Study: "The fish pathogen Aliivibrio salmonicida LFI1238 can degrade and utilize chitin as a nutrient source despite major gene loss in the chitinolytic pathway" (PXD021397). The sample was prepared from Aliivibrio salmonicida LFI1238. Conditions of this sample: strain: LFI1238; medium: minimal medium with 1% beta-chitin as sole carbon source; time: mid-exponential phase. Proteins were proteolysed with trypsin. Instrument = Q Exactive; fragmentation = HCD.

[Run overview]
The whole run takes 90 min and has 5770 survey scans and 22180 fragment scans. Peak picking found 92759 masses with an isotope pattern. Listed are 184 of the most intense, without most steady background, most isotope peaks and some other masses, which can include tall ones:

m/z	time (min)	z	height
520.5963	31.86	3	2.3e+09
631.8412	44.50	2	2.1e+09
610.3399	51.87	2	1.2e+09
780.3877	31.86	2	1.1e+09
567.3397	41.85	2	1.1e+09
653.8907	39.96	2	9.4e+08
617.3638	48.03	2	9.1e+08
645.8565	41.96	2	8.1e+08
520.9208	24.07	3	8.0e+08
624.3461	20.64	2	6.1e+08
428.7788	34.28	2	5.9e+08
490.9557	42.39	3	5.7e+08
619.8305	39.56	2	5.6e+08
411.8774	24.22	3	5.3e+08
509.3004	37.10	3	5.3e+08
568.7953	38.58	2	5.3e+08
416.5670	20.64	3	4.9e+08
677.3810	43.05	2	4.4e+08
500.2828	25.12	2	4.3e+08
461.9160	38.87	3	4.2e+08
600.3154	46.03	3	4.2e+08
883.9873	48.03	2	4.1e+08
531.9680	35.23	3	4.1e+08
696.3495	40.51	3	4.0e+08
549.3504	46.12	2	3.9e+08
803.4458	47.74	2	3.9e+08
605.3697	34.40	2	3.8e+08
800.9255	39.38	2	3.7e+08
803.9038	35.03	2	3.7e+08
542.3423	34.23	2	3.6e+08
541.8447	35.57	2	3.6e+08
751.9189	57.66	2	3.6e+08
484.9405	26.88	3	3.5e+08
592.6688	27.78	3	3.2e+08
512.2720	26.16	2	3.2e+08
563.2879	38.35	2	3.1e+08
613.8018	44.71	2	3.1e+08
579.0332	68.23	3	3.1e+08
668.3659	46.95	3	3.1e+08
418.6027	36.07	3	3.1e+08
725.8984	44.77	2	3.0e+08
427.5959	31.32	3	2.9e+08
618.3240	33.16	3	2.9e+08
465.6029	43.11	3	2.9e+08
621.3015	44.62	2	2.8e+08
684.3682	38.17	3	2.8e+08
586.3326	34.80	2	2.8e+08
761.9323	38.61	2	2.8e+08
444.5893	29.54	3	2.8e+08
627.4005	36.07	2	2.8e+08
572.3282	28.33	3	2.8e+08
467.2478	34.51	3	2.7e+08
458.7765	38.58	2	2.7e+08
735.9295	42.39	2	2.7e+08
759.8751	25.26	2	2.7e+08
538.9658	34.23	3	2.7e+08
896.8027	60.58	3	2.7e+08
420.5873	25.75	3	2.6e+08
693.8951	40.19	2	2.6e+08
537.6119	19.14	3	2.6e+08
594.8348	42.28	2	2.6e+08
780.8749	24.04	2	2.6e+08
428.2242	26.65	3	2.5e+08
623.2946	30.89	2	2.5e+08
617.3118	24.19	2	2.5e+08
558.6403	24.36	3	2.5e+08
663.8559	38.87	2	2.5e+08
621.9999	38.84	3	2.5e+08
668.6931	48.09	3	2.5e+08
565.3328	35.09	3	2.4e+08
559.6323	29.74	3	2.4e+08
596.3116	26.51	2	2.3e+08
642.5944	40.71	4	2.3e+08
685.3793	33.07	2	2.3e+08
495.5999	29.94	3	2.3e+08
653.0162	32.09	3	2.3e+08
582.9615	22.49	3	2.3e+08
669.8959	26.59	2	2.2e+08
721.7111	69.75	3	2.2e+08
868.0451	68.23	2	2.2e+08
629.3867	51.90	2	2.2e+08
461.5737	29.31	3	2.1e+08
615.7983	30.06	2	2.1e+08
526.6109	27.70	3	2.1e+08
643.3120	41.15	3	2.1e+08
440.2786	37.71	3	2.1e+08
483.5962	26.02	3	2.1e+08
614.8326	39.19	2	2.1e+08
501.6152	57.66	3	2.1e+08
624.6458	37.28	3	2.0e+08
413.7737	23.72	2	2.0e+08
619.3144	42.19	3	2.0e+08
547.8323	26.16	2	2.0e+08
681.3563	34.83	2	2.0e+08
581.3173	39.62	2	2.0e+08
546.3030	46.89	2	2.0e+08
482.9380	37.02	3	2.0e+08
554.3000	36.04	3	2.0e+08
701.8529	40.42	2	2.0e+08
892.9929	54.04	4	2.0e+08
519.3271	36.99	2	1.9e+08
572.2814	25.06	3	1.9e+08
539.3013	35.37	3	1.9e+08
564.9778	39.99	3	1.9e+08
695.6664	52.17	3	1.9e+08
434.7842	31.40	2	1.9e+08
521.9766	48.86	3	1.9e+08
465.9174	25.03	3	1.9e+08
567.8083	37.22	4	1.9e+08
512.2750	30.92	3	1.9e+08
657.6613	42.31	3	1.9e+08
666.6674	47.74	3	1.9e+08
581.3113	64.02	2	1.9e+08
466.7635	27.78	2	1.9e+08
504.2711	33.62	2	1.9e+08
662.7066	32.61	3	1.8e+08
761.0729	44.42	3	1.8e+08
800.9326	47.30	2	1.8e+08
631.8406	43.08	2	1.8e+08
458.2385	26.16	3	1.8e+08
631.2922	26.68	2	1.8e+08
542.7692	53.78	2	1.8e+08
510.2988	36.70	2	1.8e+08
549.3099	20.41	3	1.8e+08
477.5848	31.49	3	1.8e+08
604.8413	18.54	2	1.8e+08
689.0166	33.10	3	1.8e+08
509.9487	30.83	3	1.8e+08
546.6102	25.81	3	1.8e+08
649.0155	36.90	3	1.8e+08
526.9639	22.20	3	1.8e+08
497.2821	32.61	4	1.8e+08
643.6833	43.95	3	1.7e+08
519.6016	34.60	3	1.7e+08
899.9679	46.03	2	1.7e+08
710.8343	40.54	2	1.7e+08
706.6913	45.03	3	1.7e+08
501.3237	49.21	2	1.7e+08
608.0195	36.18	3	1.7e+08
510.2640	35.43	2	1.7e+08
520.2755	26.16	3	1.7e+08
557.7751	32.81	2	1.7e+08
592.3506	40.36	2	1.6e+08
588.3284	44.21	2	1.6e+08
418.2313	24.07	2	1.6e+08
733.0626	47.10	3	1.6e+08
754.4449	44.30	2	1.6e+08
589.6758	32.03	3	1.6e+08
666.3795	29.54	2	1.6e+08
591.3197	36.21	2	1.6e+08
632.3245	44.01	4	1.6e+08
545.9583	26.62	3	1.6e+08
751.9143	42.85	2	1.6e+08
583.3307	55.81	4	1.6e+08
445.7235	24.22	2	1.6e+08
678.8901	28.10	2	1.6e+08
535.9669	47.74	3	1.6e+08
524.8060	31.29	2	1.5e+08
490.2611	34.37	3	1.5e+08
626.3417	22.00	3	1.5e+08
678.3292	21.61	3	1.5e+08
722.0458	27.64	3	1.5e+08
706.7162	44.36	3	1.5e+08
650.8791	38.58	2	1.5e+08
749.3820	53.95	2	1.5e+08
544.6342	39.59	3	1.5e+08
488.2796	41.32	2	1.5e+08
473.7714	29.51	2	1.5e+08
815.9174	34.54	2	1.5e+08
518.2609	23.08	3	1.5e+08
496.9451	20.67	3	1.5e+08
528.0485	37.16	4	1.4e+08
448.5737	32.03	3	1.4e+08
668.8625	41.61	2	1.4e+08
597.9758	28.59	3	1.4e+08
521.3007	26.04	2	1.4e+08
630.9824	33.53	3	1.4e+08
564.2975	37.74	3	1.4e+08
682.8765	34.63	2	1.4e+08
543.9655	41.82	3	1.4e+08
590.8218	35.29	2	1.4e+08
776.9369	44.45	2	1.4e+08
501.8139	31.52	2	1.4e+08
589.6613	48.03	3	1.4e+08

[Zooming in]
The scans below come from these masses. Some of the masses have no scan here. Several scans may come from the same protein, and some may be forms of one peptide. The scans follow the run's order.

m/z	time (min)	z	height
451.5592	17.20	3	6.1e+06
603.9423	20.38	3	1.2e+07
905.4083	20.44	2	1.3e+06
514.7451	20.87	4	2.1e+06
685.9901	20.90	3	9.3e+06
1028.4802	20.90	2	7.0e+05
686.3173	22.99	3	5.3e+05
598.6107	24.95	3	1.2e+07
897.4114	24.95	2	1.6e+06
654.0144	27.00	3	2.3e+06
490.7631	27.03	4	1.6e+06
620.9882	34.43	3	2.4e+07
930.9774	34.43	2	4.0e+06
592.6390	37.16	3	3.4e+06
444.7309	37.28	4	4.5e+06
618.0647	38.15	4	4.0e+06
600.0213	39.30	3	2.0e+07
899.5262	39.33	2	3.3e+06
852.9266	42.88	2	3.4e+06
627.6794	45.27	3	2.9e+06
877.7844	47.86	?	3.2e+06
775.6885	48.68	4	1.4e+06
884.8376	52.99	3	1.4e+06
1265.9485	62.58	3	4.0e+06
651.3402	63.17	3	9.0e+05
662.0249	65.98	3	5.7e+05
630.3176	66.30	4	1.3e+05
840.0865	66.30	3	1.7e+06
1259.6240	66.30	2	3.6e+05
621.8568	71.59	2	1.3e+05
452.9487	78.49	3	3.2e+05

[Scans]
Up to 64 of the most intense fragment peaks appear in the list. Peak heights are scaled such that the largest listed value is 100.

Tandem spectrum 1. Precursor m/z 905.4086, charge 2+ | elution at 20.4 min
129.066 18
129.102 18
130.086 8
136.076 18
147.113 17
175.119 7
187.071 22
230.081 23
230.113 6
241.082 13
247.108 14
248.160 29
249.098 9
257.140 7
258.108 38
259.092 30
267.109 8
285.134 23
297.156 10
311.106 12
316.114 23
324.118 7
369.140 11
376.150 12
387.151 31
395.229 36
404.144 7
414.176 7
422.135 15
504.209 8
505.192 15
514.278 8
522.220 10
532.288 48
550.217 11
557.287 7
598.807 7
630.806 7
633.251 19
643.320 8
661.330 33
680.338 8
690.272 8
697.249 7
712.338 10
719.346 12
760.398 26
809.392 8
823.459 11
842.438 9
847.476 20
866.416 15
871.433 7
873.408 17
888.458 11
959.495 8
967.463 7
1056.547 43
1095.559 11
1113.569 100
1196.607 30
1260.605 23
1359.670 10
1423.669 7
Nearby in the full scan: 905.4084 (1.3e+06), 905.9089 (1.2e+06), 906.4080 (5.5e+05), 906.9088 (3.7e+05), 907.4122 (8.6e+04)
Ion assignments:
ion	m/z
b2+	129.066
y1-H2O+	129.102
y1-NH3+	130.086
Y immonium	136.076
y1+	147.113
internal GE	187.071
a3+	230.113
internal EE-H2O	241.082
y2+	248.160
internal EH-H2O	249.098
internal HF-CO	257.140
b3+	258.108
internal EE	259.092
internal EH	267.109
internal HF	285.134
internal PAQ	297.156
internal YM(ox)	311.106
internal GEE	316.114
b4-H2O+	369.140
b4+	387.151
y3+	395.229
internal EHF	414.176
y4-H2O+	514.278
a5+	522.220
y4+	532.288
b5+	550.217
y10++	557.287
y11-CH4SO++	598.807
y11++	630.806
b6-CH4SO+	633.251
y5-H2O+	643.320
y5+	661.330
y12-CH4SO++	680.338
b7-CH4SO+	690.272
b6+	697.249
y12++	712.338
y6+	760.398
y7-NH3+	871.433
p-CH4SO++	873.408
y7+	888.458
y8+	959.495
y9+	1056.547
y10-H2O+	1095.559
y10+	1113.569
y11-CH4SO+	1196.607
y11+	1260.605
y12-CH4SO+	1359.670
y12+	1423.669
Plausible peptides: {"AGEEYM(ox)GPAQVEHFTK": "confident"}

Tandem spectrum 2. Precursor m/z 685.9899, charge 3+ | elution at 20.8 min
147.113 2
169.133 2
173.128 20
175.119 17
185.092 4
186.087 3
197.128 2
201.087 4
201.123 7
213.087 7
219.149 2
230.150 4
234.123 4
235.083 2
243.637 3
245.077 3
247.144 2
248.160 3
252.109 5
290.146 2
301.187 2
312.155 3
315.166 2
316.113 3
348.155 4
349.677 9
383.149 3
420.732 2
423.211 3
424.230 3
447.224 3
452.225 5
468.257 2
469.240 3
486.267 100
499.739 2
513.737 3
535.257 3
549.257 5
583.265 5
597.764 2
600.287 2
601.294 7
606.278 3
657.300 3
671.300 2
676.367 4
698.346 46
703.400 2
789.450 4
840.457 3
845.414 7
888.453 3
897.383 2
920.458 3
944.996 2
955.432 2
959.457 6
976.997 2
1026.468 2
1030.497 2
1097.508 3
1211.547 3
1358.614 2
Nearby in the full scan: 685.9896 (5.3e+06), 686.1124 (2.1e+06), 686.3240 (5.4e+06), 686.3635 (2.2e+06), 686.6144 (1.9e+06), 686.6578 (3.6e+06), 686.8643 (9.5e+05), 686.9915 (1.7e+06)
Ion assignments:
ion	m/z
internal PV-CO	169.133
a2+	173.128
y1+	175.119
internal PD-CO	185.092
internal AN	186.087
internal PV	197.128
internal EA	201.087
b2+	201.123
internal PD	213.087
y4++	243.637
internal DE	245.077
internal NH	252.109
y2+	290.146
internal DPV	312.155
b3+	315.166
internal DEA	316.113
y6++	349.677
internal NHM	383.149
y7++	423.211
a4+	424.230
b4+	452.225
y4-H2O+	468.257
y4-NH3+	469.240
y4+	486.267
b9++	513.737
b10++	549.257
b5+	583.265
b11-NH3++	597.764
y5+	601.294
b11++	606.278
b12-NH3++	671.300
y6+	698.346
y7+	845.414
b8+	955.432
y8+	959.457
b9+	1026.468
y9+	1030.497
b10+	1097.508
b11+	1211.547
b12+	1358.614
Plausible peptides: {"TVNHMKDEAANFPDPVDR": "confident"}
Probably mixed in: TKAEFVIISGAGM(ox)KESHVHDVQITK (4+, m/z 686.11): y1+ 147.113, b2+ 230.150, y2+ 248.160, b3+ 301.187, b6+ 676.367, y6+ 703.400, b7+ 789.450, y7+ 840.457

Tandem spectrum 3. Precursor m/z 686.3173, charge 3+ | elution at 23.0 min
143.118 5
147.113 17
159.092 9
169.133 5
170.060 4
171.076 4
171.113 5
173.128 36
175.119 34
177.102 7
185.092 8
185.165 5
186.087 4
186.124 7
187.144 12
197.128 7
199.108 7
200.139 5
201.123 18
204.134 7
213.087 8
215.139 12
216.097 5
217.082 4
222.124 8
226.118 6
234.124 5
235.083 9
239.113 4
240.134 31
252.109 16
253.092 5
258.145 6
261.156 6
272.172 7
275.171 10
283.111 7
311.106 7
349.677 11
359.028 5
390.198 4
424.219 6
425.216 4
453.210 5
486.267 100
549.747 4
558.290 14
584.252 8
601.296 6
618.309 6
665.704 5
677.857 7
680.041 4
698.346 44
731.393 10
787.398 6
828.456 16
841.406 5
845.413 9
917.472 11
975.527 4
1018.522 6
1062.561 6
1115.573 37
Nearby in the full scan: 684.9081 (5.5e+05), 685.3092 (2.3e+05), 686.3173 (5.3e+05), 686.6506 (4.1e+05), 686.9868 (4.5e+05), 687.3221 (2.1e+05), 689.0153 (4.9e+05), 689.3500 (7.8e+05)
Relative to scan 2, the neutral mass is about 0.98 Da heavier. Recurring here: scan 2's b2+, y1+, y4+, y5+, y6+, y6++ and y7+. Moved by the same mass, divided by the ion's charge: that scan's b4+ to 453.210, b5+ to 584.252, b10++ to 549.747.
Ion assignments:
ion	m/z
a2+	173.128
y1+	175.119
b2+	201.123
y6++	349.677
a4+	425.216
b4+	453.210
y4+	486.267
b10++	549.747
b5+	584.252
y5+	601.296
y6+	698.346
y7+	845.413
Plausible peptides: {"TVN(deam)HMKDEAANFPDPVDR": "fairly confident"}

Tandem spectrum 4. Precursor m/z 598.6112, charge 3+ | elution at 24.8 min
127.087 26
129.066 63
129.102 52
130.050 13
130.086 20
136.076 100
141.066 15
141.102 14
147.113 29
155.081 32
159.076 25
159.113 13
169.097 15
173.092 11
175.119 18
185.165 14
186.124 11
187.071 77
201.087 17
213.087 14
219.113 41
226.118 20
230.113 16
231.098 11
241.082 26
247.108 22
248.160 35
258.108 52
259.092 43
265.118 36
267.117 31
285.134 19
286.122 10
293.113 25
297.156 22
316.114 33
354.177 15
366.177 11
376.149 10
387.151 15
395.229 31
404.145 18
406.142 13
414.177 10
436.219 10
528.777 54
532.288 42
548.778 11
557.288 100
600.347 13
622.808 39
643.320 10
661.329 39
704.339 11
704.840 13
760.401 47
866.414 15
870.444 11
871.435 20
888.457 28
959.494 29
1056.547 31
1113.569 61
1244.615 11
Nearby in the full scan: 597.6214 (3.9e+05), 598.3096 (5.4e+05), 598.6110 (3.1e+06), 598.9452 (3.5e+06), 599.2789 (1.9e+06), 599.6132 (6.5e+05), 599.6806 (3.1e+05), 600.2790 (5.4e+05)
Compared with scan 1, this peptide measures about 15.99 Da lighter. Recurring here: scan 1's y4+, y5+, y6+, y7+, y8+, y9+, y10+ and y10++. Shifted by that mass, divided by the ion's charge: that scan's y11+ to 1244.615, y11++ to 622.808, y12++ to 704.339.
Ion assignments:
ion	m/z
internal GP-CO	127.087
b2+	129.066
y1-H2O+	129.102
y1-NH3+	130.086
Y immonium	136.076
internal PA-CO	141.102
y1+	147.113
internal GP	155.081
internal GE-CO	159.076
internal PA	169.097
internal GE	187.071
internal GPA	226.118
a3+	230.113
internal EE-CO	231.098
internal EE-H2O	241.082
y2+	248.160
b3+	258.108
internal EE	259.092
internal EY-CO	265.118
internal HF	285.134
internal MGP	286.122
internal EY	293.113
internal PAQ	297.156
internal GEE	316.114
internal GPAQ	354.177
internal VEH	366.177
b4+	387.151
y3+	395.229
internal EHF	414.177
y7-NH3++	436.219
y9++	528.777
y4+	532.288
y10-NH3++	548.778
y10++	557.288
y11++	622.808
y5-H2O+	643.320
y5+	661.329
y12++	704.339
y12++ isotope	704.840
y6+	760.401
y7-H2O+	870.444
y7-NH3+	871.435
y7+	888.457
y8+	959.494
y9+	1056.547
y10+	1113.569
y11+	1244.615
Plausible peptides: {"AGEEYMGPAQVEHFTK": "confident"}

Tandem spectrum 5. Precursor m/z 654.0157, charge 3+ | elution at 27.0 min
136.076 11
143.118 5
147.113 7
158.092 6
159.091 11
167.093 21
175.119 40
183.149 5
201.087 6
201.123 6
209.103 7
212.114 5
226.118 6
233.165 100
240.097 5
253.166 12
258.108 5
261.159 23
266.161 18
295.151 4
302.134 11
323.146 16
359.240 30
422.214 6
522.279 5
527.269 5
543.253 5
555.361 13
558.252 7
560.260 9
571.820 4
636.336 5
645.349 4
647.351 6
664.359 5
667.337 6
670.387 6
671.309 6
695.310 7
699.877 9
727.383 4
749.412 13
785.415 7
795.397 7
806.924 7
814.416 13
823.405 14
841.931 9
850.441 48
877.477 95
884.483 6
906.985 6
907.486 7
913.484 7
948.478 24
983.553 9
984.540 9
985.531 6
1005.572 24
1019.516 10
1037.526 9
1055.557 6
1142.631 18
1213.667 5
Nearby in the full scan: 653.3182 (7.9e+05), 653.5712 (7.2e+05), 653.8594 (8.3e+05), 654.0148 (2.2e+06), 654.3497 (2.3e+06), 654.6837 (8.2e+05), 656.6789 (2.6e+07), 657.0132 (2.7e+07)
Ion assignments:
ion	m/z
Y immonium	136.076
y1-NH3+	158.092
y1+	175.119
internal LS	201.123
internal AH	209.103
a2+	233.165
b2+	261.159
internal HK	266.161
internal SDV	302.134
internal NAH	323.146
y9++	571.820
b12++	647.351
y11++	664.359
y5+	667.337
y12++	699.877
y13++	749.412
y14++	806.924
y15-NH3++	841.931
y15++	850.441
y7+	877.477
y16++	906.985
y16++ isotope	907.486
y8+	1005.572
y9+	1142.631
y10+	1213.667
Plausible peptides: {"FLSDVANAHKPLSLYER": "confident"}
Probably mixed in: ERQEQQEQDAAELAAVSSITHNR (4+, m/z 653.32): y4+ 527.269, b4+ 543.253, b5+ 671.309, y6+ 727.383, y7+ 814.416, y8+ 913.484, y10+ 1055.557

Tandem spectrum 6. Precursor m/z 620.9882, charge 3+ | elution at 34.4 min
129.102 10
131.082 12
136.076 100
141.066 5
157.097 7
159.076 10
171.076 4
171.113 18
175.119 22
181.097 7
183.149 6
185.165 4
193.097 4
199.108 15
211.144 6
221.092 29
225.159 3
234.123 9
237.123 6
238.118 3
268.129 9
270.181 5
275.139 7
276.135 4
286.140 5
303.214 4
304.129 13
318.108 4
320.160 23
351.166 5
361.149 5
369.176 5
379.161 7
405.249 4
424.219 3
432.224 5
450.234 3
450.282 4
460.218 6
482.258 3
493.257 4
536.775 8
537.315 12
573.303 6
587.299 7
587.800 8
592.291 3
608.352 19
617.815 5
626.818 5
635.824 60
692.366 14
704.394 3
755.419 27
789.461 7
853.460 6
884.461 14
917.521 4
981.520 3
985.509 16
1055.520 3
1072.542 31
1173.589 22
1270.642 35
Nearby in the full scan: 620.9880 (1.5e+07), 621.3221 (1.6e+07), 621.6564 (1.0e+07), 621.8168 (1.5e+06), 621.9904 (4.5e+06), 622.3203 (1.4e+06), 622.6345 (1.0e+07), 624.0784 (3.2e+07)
Ion assignments:
ion	m/z
internal GV-CO	129.102
a2+	131.082
Y immonium	136.076
b2-H2O+	141.066
internal GV	157.097
b2+	159.076
internal PT-CO	171.113
y1+	175.119
internal PT-H2O	181.097
internal LP-CO	183.149
internal YG-CO	193.097
internal PT	199.108
internal LP	211.144
internal YG	221.092
internal PTS-H2O	268.129
internal GVL	270.181
internal PTS	286.140
y2+	303.214
b3-H2O+	304.129
internal YGV	320.160
a4+	351.166
b4-H2O+	361.149
b4+	379.161
y3+	450.282
b5-H2O+	460.218
y8++	493.257
y9++	536.775
y4+	537.315
b6-H2O+	573.303
y10++	587.299
y10++ isotope	587.800
y5+	608.352
y11-H2O++	626.818
y11++	635.824
y12++	692.366
y6+	755.419
y7+	884.461
y8+	985.509
y9-NH3+	1055.520
y9+	1072.542
y10+	1173.589
y11+	1270.642
Plausible peptides: {"GTYGVLPTSTEFASFKR": "confident"}

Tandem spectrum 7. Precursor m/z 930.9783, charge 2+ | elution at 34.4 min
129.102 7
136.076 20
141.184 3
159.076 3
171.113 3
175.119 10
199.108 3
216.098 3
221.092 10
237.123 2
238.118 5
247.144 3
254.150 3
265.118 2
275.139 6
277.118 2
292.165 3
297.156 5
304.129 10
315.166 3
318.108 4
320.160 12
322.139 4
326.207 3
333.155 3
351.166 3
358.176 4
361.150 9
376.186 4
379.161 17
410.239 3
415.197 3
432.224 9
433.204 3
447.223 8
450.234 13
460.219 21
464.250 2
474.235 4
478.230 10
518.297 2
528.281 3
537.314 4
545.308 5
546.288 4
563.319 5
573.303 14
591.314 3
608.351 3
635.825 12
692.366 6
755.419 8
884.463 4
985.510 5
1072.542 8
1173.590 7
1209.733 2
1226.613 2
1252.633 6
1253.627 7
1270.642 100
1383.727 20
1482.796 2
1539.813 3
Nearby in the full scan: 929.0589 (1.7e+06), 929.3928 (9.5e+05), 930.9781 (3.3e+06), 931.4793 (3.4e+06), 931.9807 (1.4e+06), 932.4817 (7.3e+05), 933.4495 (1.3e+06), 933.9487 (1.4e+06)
The same neutral mass as scan 6, in a different charge state and at about the same time. Recurring here: that scan's y6+, y7+, y8+, y9+, y10+, y11+, y11++ and y12++.
Ion assignments:
ion	m/z
Y immonium	136.076
b2+	159.076
internal PT-CO	171.113
y1+	175.119
internal PT	199.108
internal YG	221.092
internal TY-CO	237.123
internal TY	265.118
internal EF	277.118
b3-H2O+	304.129
internal YGV	320.160
b3+	322.139
a4+	351.166
b4-H2O+	361.150
b4+	379.161
a5+	450.234
b5-H2O+	460.219
b5+	478.230
y4+	537.314
a6+	563.319
b6-H2O+	573.303
b6+	591.314
y5+	608.351
y11++	635.825
y12++	692.366
y6+	755.419
y7+	884.463
y8+	985.510
y9+	1072.542
y10+	1173.590
y11-H2O+	1252.633
y11-H2O+ isotope	1253.627
y11+	1270.642
y12+	1383.727
y13+	1482.796
y14+	1539.813
Plausible peptides: {"GTYGVLPTSTEFASFKR": "confident"}

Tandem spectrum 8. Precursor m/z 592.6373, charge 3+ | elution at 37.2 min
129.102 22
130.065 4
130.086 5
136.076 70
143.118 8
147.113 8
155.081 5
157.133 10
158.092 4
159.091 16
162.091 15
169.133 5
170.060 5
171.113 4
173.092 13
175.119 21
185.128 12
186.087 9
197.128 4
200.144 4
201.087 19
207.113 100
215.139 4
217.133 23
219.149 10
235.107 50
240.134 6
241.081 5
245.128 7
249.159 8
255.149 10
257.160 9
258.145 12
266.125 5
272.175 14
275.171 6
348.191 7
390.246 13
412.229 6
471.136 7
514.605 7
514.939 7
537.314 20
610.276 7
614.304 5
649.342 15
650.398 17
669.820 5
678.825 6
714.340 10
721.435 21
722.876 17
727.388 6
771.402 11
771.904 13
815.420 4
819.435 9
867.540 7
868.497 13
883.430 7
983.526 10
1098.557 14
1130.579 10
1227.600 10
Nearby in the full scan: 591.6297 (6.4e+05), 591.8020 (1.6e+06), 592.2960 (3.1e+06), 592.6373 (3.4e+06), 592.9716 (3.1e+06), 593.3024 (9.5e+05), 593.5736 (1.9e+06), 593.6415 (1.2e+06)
Ion assignments:
ion	m/z
y1-H2O+	129.102
y1-NH3+	130.086
y1+	147.113
W immonium	159.091
a2+	207.113
b2+	235.107
y2-H2O+	257.160
y2-NH3+	258.145
y2+	275.171
y3+	412.229
y12+++	514.605
y12+++ isotope	514.939
y10++	649.342
y11++	722.876
y6+	727.388
y12++	771.402
y12++ isotope	771.904
internal PFWDRL	815.420
Plausible peptides: {"FSPFWDRLPAFHQK": "confident"}

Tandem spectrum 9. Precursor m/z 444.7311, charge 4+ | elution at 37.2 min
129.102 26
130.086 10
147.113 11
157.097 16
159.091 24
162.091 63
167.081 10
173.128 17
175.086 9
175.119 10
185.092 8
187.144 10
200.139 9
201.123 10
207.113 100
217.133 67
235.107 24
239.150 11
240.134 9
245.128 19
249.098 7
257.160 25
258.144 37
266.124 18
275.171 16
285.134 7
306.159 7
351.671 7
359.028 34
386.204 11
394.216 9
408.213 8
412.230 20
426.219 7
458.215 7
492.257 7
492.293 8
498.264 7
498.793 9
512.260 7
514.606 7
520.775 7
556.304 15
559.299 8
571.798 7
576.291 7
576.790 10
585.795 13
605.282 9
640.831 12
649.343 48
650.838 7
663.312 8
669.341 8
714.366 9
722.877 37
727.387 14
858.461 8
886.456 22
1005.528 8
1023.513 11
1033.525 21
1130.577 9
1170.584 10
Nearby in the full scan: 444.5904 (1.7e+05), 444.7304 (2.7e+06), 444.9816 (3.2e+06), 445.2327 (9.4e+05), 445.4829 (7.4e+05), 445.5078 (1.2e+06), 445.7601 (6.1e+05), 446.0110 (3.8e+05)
The same neutral mass as scan 8, in a different charge state and at about the same time. Recurring here: scan 8's b2+, y1+, y2+, y3+, y6+, y10++, y11++ and y12+++.
Ion assignments:
ion	m/z
y1-H2O+	129.102
y1-NH3+	130.086
y1+	147.113
W immonium	159.091
a2+	207.113
b2+	235.107
y2-H2O+	257.160
y2-NH3+	258.144
y2+	275.171
y12++++	386.204
y3-H2O+	394.216
y3+	412.230
internal WDR	458.215
y8++	498.793
y12+++	514.606
y9++	556.304
y4+	559.299
internal FWDR	605.282
y10-NH3++	640.831
y10++	649.343
y11-NH3++	714.366
y11++	722.877
y6+	727.387
Plausible peptides: {"FSPFWDRLPAFHQK": "confident"}

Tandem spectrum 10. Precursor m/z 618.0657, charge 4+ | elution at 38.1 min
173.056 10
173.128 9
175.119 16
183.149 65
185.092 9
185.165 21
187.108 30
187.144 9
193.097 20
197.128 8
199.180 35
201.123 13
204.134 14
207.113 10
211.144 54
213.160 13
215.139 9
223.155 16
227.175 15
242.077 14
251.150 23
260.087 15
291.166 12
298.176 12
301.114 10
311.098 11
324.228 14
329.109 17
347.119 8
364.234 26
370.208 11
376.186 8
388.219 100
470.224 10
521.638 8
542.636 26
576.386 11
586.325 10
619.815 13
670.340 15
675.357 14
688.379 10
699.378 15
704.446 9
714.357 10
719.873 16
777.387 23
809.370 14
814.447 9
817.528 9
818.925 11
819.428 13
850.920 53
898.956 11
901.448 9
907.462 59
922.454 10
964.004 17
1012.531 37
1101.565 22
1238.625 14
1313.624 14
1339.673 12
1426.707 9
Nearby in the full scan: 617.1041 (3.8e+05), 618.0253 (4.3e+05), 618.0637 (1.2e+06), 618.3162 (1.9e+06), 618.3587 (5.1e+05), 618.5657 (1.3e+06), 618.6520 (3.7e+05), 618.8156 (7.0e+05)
Ion assignments: -
Plausible peptides: no confident match
Part of the spectrum fits: IIHIVIQLIEKEM(ox)EK (3+, m/z 618.03): b2+ 227.175, b3+ 364.234, b5+ 576.386, y6+ 809.370, b7+ 817.528, y7+ 922.454

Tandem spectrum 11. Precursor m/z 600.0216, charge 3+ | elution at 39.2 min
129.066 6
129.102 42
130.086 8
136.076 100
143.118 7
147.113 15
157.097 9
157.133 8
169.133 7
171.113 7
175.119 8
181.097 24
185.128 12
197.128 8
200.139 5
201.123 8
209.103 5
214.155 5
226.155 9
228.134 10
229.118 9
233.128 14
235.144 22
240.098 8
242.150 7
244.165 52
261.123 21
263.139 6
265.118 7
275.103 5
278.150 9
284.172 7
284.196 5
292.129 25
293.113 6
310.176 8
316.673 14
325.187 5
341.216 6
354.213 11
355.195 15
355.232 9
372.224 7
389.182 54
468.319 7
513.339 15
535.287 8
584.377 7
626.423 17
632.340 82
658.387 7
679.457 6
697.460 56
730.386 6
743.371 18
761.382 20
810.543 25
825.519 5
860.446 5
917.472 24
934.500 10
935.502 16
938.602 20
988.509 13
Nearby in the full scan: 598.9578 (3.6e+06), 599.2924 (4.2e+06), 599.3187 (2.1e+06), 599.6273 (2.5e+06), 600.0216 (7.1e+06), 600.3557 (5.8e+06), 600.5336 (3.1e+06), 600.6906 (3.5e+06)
Ion assignments:
ion	m/z
internal AG	129.066
y1-H2O+	129.102
y1-NH3+	130.086
Y immonium	136.076
internal LG-CO	143.118
y1+	147.113
internal GV	157.097
internal LA-CO	157.133
internal LG	171.113
internal LA	185.128
internal VE-CO	201.123
y2-H2O+	226.155
internal AGV	228.134
internal VE	229.118
internal PY-CO	233.128
internal IAG	242.150
y2+	244.165
internal PY	261.123
internal LGI	284.196
internal YQ	292.129
y5++	316.673
internal IAGV	341.216
y3-H2O+	354.213
y3-NH3+	355.195
internal GILA	355.232
y3+	372.224
internal PYQ	389.182
b5+	513.339
y4+	535.287
b6+	626.423
y5+	632.340
b7+	697.460
y6-H2O+	743.371
y6+	761.382
b8+	810.543
y7+	860.446
y8+	917.472
b10+	938.602
y9+	988.509
Plausible peptides: {"KTLGILAIAGVEPYQPK": "confident"}

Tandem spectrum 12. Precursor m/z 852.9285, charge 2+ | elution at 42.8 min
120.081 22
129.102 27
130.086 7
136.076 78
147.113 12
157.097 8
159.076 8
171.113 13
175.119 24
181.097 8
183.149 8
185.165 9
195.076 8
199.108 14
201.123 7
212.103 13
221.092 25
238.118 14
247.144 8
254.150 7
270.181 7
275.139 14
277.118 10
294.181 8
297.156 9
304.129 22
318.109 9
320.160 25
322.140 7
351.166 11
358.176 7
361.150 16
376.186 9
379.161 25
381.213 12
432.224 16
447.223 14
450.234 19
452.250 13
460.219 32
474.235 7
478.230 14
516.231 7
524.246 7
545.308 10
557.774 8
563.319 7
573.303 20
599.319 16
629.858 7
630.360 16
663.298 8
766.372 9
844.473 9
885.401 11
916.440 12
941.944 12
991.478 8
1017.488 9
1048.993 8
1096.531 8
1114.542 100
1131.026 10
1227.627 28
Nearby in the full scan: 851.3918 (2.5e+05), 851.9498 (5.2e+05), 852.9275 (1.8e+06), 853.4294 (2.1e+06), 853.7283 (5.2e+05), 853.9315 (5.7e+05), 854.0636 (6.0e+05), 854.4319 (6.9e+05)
Against scan 7, this peptide measures about 156.10 Da lighter. Recurring here: scan 7's b2+, b3+, b4+ and b5+. Shifted by that mass: scan 7's y4+ to 381.213 (y3+ here), y5+ to 452.250 (y4+ here), y6+ to 599.319 (y5+ here), y9+ to 916.440 (y8+ here), y10+ to 1017.488 (y9+ here).
Ion assignments:
ion	m/z
F immonium	120.081
y1-H2O+	129.102
y1-NH3+	130.086
Y immonium	136.076
y1+	147.113
internal GV	157.097
b2+	159.076
internal PT-CO	171.113
internal PT-H2O	181.097
internal PT	199.108
internal YG	221.092
internal GVL	270.181
internal EF	277.118
y2+	294.181
b3-H2O+	304.129
internal YGV	320.160
b3+	322.140
a4+	351.166
b4-H2O+	361.150
b4+	379.161
y3+	381.213
a5+	450.234
y4+	452.250
b5-H2O+	460.219
b5+	478.230
internal PTSTE	516.231
y10++	557.774
b6-H2O+	573.303
y5+	599.319
internal PTSTEF	663.298
y8+	916.440
y9+	1017.488
y10-H2O+	1096.531
y10+	1114.542
y11+	1227.627
Plausible peptides: {"GTYGVLPTSTEFASFK": "confident"}

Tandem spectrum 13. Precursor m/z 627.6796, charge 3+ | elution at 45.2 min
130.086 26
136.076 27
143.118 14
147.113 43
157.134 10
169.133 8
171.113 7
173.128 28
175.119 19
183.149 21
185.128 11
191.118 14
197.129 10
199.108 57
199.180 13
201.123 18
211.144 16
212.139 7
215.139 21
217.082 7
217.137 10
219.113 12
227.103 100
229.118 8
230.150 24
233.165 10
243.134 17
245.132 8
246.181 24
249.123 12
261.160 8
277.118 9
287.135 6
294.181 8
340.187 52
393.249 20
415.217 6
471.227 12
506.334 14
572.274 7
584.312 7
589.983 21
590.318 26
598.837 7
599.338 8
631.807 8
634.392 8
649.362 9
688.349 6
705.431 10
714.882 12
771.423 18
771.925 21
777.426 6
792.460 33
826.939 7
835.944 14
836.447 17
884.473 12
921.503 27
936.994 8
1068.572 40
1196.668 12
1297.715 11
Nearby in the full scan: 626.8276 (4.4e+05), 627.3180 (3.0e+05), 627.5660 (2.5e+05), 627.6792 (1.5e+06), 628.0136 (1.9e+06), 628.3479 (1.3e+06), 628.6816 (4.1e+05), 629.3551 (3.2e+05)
Ion assignments:
ion	m/z
y1-NH3+	130.086
y1+	147.113
a2+	183.149
y3++	197.129
internal PE-CO	199.108
b2+	211.144
internal TK-H2O	212.139
internal EI-CO	215.139
internal ES	217.082
internal IM-CO	217.137
internal PE	227.103
internal TK	230.150
internal LF-CO	233.165
internal EI	243.134
internal IM	245.132
y2+	246.181
internal FE-CO	249.123
internal LF	261.160
internal FE	277.118
internal SAQ	287.135
b3+	340.187
y3+	393.249
internal PEIM	471.227
y4+	506.334
internal PEIMT	572.274
b5+	584.312
y15+++	589.983
y10-NH3++	590.318
y10++	598.837
y10++ isotope	599.338
y5+	634.392
y11++	649.362
b12++	688.349
y6+	705.431
y12++	714.882
y13++	771.423
y13++ isotope	771.925
y7+	792.460
y14-H2O++	826.939
y14++	835.944
y14++ isotope	836.447
y15++	884.473
y8+	921.503
y9+	1068.572
y10+	1196.668
y11+	1297.715
Plausible peptides: {"IPEIMTKFESAQLFVK": "confident"}

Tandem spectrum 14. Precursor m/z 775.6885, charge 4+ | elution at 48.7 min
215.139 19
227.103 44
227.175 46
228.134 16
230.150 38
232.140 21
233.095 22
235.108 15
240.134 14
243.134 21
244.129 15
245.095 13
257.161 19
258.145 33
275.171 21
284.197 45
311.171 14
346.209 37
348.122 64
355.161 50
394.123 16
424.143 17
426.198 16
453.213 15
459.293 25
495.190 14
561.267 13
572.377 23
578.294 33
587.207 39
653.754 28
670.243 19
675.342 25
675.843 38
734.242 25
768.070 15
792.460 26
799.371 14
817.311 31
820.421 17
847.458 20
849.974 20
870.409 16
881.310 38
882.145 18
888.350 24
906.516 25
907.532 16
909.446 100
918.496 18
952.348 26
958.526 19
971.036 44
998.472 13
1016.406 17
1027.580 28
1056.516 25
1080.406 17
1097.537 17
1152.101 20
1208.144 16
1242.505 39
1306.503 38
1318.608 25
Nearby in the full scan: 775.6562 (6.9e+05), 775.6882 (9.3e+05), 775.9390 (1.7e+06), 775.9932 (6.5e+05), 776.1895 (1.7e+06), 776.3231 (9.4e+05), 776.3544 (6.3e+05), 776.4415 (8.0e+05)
Ion assignments: -
Plausible peptides: no confident match

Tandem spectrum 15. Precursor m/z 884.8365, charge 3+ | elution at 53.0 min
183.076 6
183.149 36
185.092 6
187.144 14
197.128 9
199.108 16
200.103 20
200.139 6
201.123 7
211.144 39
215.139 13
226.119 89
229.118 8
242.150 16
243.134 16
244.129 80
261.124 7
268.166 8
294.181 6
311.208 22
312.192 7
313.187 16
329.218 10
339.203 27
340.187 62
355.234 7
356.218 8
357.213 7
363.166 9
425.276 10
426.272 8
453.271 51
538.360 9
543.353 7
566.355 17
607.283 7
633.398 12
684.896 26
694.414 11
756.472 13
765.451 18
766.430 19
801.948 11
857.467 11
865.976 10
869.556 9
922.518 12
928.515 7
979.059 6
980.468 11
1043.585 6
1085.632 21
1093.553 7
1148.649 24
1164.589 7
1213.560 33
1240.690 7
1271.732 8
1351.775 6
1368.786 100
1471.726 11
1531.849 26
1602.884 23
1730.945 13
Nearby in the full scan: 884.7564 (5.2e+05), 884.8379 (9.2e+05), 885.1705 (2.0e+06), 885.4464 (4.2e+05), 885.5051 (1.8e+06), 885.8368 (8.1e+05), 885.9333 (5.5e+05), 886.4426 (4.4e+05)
Ion assignments:
ion	m/z
internal LP-CO	183.149
internal PS	185.092
internal PT	199.108
internal QA	200.103
internal TV	201.123
internal LP	211.144
y4-NH3++	215.139
b3-H2O+	226.119
internal LQ	242.150
internal LE	243.134
b3+	244.129
internal YP	261.124
internal TLP-H2O	294.181
internal TLP	312.192
internal LQA	313.187
a4+	329.218
b4-H2O+	339.203
internal PLE	340.187
internal LLQ	355.234
internal LEL	356.218
b4+	357.213
internal QAY	363.166
internal TLPL	425.276
internal LLQA	426.272
internal LPLE	453.271
y5+	543.353
internal PLELL	566.355
y13++	684.896
internal PLELLQ	694.414
y7+	756.472
y14++	766.430
y15++	801.948
y16-NH3++	857.467
y16++	865.976
y8+	869.556
y17++	922.518
y18++	979.059
y19++	1043.585
y10+	1085.632
y21++	1148.649
y12+	1271.732
y13+	1368.786
y14+	1531.849
y15+	1602.884
y16+	1730.945
Plausible peptides: {"AATLPLELLQAYPSVSEIGRPTVVK": "confident"}

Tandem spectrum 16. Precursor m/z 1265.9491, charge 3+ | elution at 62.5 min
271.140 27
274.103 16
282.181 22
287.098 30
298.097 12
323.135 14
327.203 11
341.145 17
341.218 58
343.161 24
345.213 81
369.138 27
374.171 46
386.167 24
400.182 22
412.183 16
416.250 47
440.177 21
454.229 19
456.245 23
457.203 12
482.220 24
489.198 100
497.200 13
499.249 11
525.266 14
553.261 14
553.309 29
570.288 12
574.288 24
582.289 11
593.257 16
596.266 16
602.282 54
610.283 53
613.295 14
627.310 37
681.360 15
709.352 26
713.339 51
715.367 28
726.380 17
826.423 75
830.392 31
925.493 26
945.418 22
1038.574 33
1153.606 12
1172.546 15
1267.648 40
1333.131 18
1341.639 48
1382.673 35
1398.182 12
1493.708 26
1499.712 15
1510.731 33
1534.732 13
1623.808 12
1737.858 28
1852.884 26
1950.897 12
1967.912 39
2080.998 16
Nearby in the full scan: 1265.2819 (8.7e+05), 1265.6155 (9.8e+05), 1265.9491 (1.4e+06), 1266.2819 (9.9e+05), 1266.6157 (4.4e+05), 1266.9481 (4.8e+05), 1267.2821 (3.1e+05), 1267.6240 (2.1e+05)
Ion assignments: -
Plausible peptides: no reliable match

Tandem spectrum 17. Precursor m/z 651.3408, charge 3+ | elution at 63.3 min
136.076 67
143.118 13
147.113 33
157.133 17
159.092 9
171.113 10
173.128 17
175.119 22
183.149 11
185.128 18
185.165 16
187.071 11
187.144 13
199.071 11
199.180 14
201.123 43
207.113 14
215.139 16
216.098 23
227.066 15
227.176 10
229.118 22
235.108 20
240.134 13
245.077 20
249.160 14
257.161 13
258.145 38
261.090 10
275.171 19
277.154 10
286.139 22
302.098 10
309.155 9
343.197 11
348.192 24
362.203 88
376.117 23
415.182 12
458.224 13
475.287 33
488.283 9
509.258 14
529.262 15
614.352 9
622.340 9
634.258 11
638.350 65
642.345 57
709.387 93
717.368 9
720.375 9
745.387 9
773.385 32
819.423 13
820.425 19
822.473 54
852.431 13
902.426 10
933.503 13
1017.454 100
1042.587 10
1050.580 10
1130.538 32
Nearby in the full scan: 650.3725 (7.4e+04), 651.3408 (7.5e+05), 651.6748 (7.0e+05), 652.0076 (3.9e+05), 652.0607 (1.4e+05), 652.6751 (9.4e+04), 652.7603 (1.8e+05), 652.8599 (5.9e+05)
Ion assignments:
ion	m/z
Y immonium	136.076
y1+	147.113
internal AL-CO	157.133
internal IS-CO	173.128
internal AL	185.128
internal DA	187.071
internal IL-CO	199.180
internal IS	201.123
internal AY-CO	207.113
internal SQ	216.098
internal ED-H2O	227.066
internal IL	227.176
internal DI	229.118
internal AY	235.108
internal ED	245.077
internal YI-CO	249.160
y2-H2O+	257.161
y2-NH3+	258.145
internal ME	261.090
y2+	275.171
internal YI	277.154
internal DDA	302.098
b3+	343.197
internal LAY	348.192
y3+	362.203
internal MED	376.117
internal DDAL	415.182
b4+	458.224
y4+	475.287
b5+	529.262
a6+	614.352
y5+	638.350
b6+	642.345
y6+	709.387
a7+	745.387
b7+	773.385
y7+	822.473
b8+	902.426
b9+	1017.454
y9+	1050.580
b10+	1130.538
Plausible peptides: {"KVDDALMEDILAYISQK": "confident"}

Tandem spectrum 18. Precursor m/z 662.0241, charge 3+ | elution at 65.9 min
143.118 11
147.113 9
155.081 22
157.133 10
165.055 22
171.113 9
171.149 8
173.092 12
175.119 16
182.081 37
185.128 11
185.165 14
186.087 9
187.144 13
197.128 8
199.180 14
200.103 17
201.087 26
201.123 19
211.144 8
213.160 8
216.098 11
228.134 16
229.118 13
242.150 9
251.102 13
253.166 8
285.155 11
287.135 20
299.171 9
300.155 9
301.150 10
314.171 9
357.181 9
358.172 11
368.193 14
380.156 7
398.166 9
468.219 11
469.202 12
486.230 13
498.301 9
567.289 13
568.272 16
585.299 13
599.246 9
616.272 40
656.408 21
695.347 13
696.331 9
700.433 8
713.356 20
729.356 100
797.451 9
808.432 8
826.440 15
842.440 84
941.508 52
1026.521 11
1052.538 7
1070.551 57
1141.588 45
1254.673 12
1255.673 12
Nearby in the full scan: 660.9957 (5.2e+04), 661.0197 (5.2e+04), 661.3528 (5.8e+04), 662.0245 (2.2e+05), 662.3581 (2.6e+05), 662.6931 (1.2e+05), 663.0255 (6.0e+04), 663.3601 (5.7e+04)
Ion assignments: -
Plausible peptides: no peptide assigned

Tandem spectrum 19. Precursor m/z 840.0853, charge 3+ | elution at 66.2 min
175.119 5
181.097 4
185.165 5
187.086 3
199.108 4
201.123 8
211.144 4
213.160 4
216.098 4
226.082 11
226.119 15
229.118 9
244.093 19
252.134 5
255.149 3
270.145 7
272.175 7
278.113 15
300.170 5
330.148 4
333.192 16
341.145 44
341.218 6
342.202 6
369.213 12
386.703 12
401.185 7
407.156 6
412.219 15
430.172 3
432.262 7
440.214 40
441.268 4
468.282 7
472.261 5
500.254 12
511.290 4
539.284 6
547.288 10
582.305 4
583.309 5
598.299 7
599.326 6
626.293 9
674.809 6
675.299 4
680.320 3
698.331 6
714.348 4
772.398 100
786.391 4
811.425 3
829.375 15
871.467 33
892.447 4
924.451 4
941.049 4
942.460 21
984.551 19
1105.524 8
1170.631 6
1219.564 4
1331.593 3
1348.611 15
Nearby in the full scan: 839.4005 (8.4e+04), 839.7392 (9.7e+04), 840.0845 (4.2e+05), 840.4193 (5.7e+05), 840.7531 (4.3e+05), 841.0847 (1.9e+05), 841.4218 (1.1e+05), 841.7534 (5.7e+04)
Ion assignments:
ion	m/z
internal PT-H2O	181.097
internal LV-CO	185.165
internal PT	199.108
internal DI-CO	201.123
internal LV	213.160
internal NE-CO	216.098
internal NE-H2O	226.082
internal PQ	226.119
internal DI	229.118
internal NE	244.093
internal PTA-H2O	252.134
internal PTA	270.145
internal WL-CO	272.175
internal YN	278.113
internal WL	300.170
b3+	330.148
y2+	333.192
internal PQD	341.145
internal PTAV	369.213
y6++	386.703
b4+	401.185
internal YNE	407.156
internal NEW	430.172
y3+	432.262
internal VPQD	440.214
internal PTAVV	468.282
a5+	472.261
b5+	500.254
y4+	547.288
internal PTAVVD	583.309
b6+	599.326
internal PQDVW	626.293
b7+	714.348
y6+	772.398
b8+	829.375
y7+	871.467
b9-H2O+	924.451
b9+	942.460
y8+	984.551
b10+	1105.524
y9+	1170.631
b11+	1219.564
b12-NH3+	1331.593
b12+	1348.611
Plausible peptides: {"MPTAVVDDIYNEWLVPQDVWK": "confident"}

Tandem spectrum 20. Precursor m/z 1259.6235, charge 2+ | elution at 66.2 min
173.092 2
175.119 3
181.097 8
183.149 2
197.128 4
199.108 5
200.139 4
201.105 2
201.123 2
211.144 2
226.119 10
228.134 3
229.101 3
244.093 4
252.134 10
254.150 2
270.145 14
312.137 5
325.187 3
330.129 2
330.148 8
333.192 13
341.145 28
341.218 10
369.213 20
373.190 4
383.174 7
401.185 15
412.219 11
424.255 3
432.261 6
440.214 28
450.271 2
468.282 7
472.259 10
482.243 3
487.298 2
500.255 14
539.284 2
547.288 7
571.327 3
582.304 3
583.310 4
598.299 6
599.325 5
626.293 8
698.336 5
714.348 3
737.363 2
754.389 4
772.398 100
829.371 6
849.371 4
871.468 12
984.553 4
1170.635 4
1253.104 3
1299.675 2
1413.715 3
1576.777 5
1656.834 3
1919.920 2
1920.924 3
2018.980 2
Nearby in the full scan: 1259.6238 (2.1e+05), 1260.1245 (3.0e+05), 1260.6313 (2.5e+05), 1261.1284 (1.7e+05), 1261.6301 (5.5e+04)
The same neutral mass as scan 19, in a different charge state and at about the same time. Shared peaks include that scan's b8+, y2+, y3+, y4+, y6+, y7+, y8+ and y9+.
Ion assignments:
ion	m/z
internal TA	173.092
internal PT-H2O	181.097
internal VP	197.128
internal PT	199.108
a2+	201.105
internal PQ	226.119
b2+	229.101
internal NE	244.093
internal PTA-H2O	252.134
internal PTA	270.145
b3-H2O+	312.137
internal VPQ	325.187
internal VDD	330.129
b3+	330.148
y2+	333.192
internal PQD	341.145
internal PTAV	369.213
a4+	373.190
b4-H2O+	383.174
b4+	401.185
y3+	432.261
internal VPQD	440.214
internal PTAVV	468.282
a5+	472.259
b5-H2O+	482.243
b5+	500.255
y4+	547.288
a6+	571.327
internal PTAVVD	583.310
b6+	599.325
internal PQDVW	626.293
b7+	714.348
y6-H2O+	754.389
y6+	772.398
b8+	829.371
y7+	871.468
y8+	984.553
y9+	1170.635
y10+	1299.675
y11+	1413.715
y12+	1576.777
y15+	1919.920
y15+ isotope	1920.924
y16+	2018.980
Plausible peptides: {"MPTAVVDDIYNEWLVPQDVWK": "confident"}

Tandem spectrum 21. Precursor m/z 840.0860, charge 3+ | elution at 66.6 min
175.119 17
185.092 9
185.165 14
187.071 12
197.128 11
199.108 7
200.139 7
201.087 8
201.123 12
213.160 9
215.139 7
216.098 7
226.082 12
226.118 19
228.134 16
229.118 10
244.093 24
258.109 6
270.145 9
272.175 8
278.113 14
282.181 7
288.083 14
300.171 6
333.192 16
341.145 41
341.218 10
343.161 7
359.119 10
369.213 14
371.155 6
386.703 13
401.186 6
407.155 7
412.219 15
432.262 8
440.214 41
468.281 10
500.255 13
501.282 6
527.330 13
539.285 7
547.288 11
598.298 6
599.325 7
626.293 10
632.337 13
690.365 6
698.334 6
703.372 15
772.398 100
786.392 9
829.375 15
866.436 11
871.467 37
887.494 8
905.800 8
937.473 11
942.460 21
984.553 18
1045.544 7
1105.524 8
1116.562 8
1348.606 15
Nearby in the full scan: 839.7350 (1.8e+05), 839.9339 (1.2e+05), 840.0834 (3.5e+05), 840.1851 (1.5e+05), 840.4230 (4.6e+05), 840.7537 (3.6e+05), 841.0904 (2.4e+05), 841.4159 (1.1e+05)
The same precursor as scan 19 and at about the same time. The peaks in common include that scan's b12+, y2+, y3+, y4+, y6+, y6++, y7+ and y8+.
Ion assignments:
ion	m/z
internal PTA	270.145
y2+	333.192
internal PQD	341.145
internal QDV	343.161
internal PTAV	369.213
y6++	386.703
b4+	401.186
internal YNE	407.155
y3+	432.262
internal VPQD	440.214
internal PTAVV	468.281
b5+	500.255
y4+	547.288
b6+	599.325
internal PQDVW	626.293
y6+	772.398
b8+	829.375
y7+	871.467
b9+	942.460
y8+	984.553
b10+	1105.524
b12+	1348.606
Plausible peptides: {"MPTAVVDDIYNEWLVPQDVWK": "confident"}

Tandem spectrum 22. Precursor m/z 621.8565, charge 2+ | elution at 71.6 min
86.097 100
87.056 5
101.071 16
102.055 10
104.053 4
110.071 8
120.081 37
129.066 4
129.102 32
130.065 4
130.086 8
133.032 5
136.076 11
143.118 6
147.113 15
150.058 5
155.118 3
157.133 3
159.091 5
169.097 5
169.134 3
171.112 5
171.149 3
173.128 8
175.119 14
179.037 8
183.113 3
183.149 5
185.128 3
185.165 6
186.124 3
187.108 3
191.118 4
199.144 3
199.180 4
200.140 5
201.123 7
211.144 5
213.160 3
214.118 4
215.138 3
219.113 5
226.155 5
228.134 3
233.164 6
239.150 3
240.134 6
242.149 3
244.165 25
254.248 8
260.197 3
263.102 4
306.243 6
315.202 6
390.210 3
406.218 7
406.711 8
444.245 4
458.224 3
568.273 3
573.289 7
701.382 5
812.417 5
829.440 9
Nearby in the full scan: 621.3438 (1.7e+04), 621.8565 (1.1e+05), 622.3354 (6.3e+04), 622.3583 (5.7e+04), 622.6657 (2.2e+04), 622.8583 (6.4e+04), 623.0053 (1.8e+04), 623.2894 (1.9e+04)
Ion assignments:
ion	m/z
L/I immonium	86.097
Q immonium	101.071
y1-H2O+	129.102
y1-NH3+	130.086
y1+	147.113
y2-H2O+	226.155
internal AGI	242.149
y2+	244.165
b5+	458.224
Plausible peptides: {"TAGIDAKQLTPK": "tentative"}

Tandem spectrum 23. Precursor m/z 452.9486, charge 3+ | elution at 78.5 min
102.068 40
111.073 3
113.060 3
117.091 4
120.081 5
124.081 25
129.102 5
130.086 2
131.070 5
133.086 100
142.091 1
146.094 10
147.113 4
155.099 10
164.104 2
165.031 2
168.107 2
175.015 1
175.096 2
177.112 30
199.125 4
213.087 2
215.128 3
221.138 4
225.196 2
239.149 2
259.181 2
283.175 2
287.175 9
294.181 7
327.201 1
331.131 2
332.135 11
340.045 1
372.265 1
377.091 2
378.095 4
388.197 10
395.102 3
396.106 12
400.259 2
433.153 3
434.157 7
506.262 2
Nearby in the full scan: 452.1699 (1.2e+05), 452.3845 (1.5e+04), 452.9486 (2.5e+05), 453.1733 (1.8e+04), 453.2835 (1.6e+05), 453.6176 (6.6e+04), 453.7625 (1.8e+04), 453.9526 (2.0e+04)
Ion assignments: -
Plausible peptides: unidentified

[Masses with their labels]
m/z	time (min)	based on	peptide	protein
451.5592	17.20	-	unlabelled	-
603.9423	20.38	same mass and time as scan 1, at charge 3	AGEEYM(ox)GPAQVEHFTK	dksA
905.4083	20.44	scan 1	AGEEYM(ox)GPAQVEHFTK	dksA
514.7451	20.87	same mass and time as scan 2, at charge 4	TVNHMKDEAANFPDPVDR	dksA
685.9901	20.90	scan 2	TVNHMKDEAANFPDPVDR	dksA
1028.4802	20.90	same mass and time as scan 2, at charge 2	TVNHMKDEAANFPDPVDR	dksA
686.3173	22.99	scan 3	TVN(deam)HMKDEAANFPDPVDR	dksA
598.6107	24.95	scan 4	AGEEYMGPAQVEHFTK	dksA
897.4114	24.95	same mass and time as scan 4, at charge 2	AGEEYMGPAQVEHFTK	dksA
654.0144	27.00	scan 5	FLSDVANAHKPLSLYER	Plasmid partition protein (B6EPZ2)
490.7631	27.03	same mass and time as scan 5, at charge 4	FLSDVANAHKPLSLYER	Plasmid partition protein (B6EPZ2)
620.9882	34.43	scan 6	GTYGVLPTSTEFASFKR	Membrane protein (B6EPX8)
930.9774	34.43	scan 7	GTYGVLPTSTEFASFKR	Membrane protein (B6EPX8)
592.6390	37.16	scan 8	FSPFWDRLPAFHQK	Opacity-associated protein A (B6ELM9)
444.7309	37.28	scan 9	FSPFWDRLPAFHQK	Opacity-associated protein A (B6ELM9)
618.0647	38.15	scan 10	unlabelled	-
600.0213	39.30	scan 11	KTLGILAIAGVEPYQPK	dksA
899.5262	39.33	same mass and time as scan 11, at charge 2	KTLGILAIAGVEPYQPK	dksA
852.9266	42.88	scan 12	GTYGVLPTSTEFASFK	Membrane protein (B6EPX8)
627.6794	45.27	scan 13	IPEIMTKFESAQLFVK	Membrane protein (B6EPX8)
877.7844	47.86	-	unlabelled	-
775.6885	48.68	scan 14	unlabelled	-
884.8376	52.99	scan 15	AATLPLELLQAYPSVSEIGRPTVVK	Plasmid partition protein (B6EPZ2)
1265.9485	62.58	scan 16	unlabelled	-
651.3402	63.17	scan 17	KVDDALMEDILAYISQK	Plasmid partition protein (B6EPZ2)
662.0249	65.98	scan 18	unlabelled	-
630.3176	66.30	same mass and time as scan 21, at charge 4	MPTAVVDDIYNEWLVPQDVWK	Membrane protein (B6EPX8)
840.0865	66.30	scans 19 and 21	MPTAVVDDIYNEWLVPQDVWK	Membrane protein (B6EPX8)
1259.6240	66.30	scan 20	MPTAVVDDIYNEWLVPQDVWK	Membrane protein (B6EPX8)
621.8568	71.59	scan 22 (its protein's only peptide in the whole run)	TAGIDAKQLTPK (only a guess)	glpA, if the peptide is right (rests on one peptide)
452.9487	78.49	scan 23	unlabelled	-

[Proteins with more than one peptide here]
- Scans 1, 2, 3, 4 and 11: 3 peptides of RNA polymerase-binding transcription factor DksA (dksA, B6ELD7). These scans cover residues 15-47 and 63-80 of its 156 residues.
- Scans 5, 15 and 17: 3 peptides of Plasmid partition protein (VSAL_II1104, B6EPZ2). These scans cover residues 142-158, 194-218 and 306-322 of its 324 residues.
- Scans 6, 7, 12, 13, 19, 20 and 21: 4 peptides of Membrane protein (VSAL_II1088, B6EPX8). These scans cover residues 39-54 and 100-137 of its 201 residues.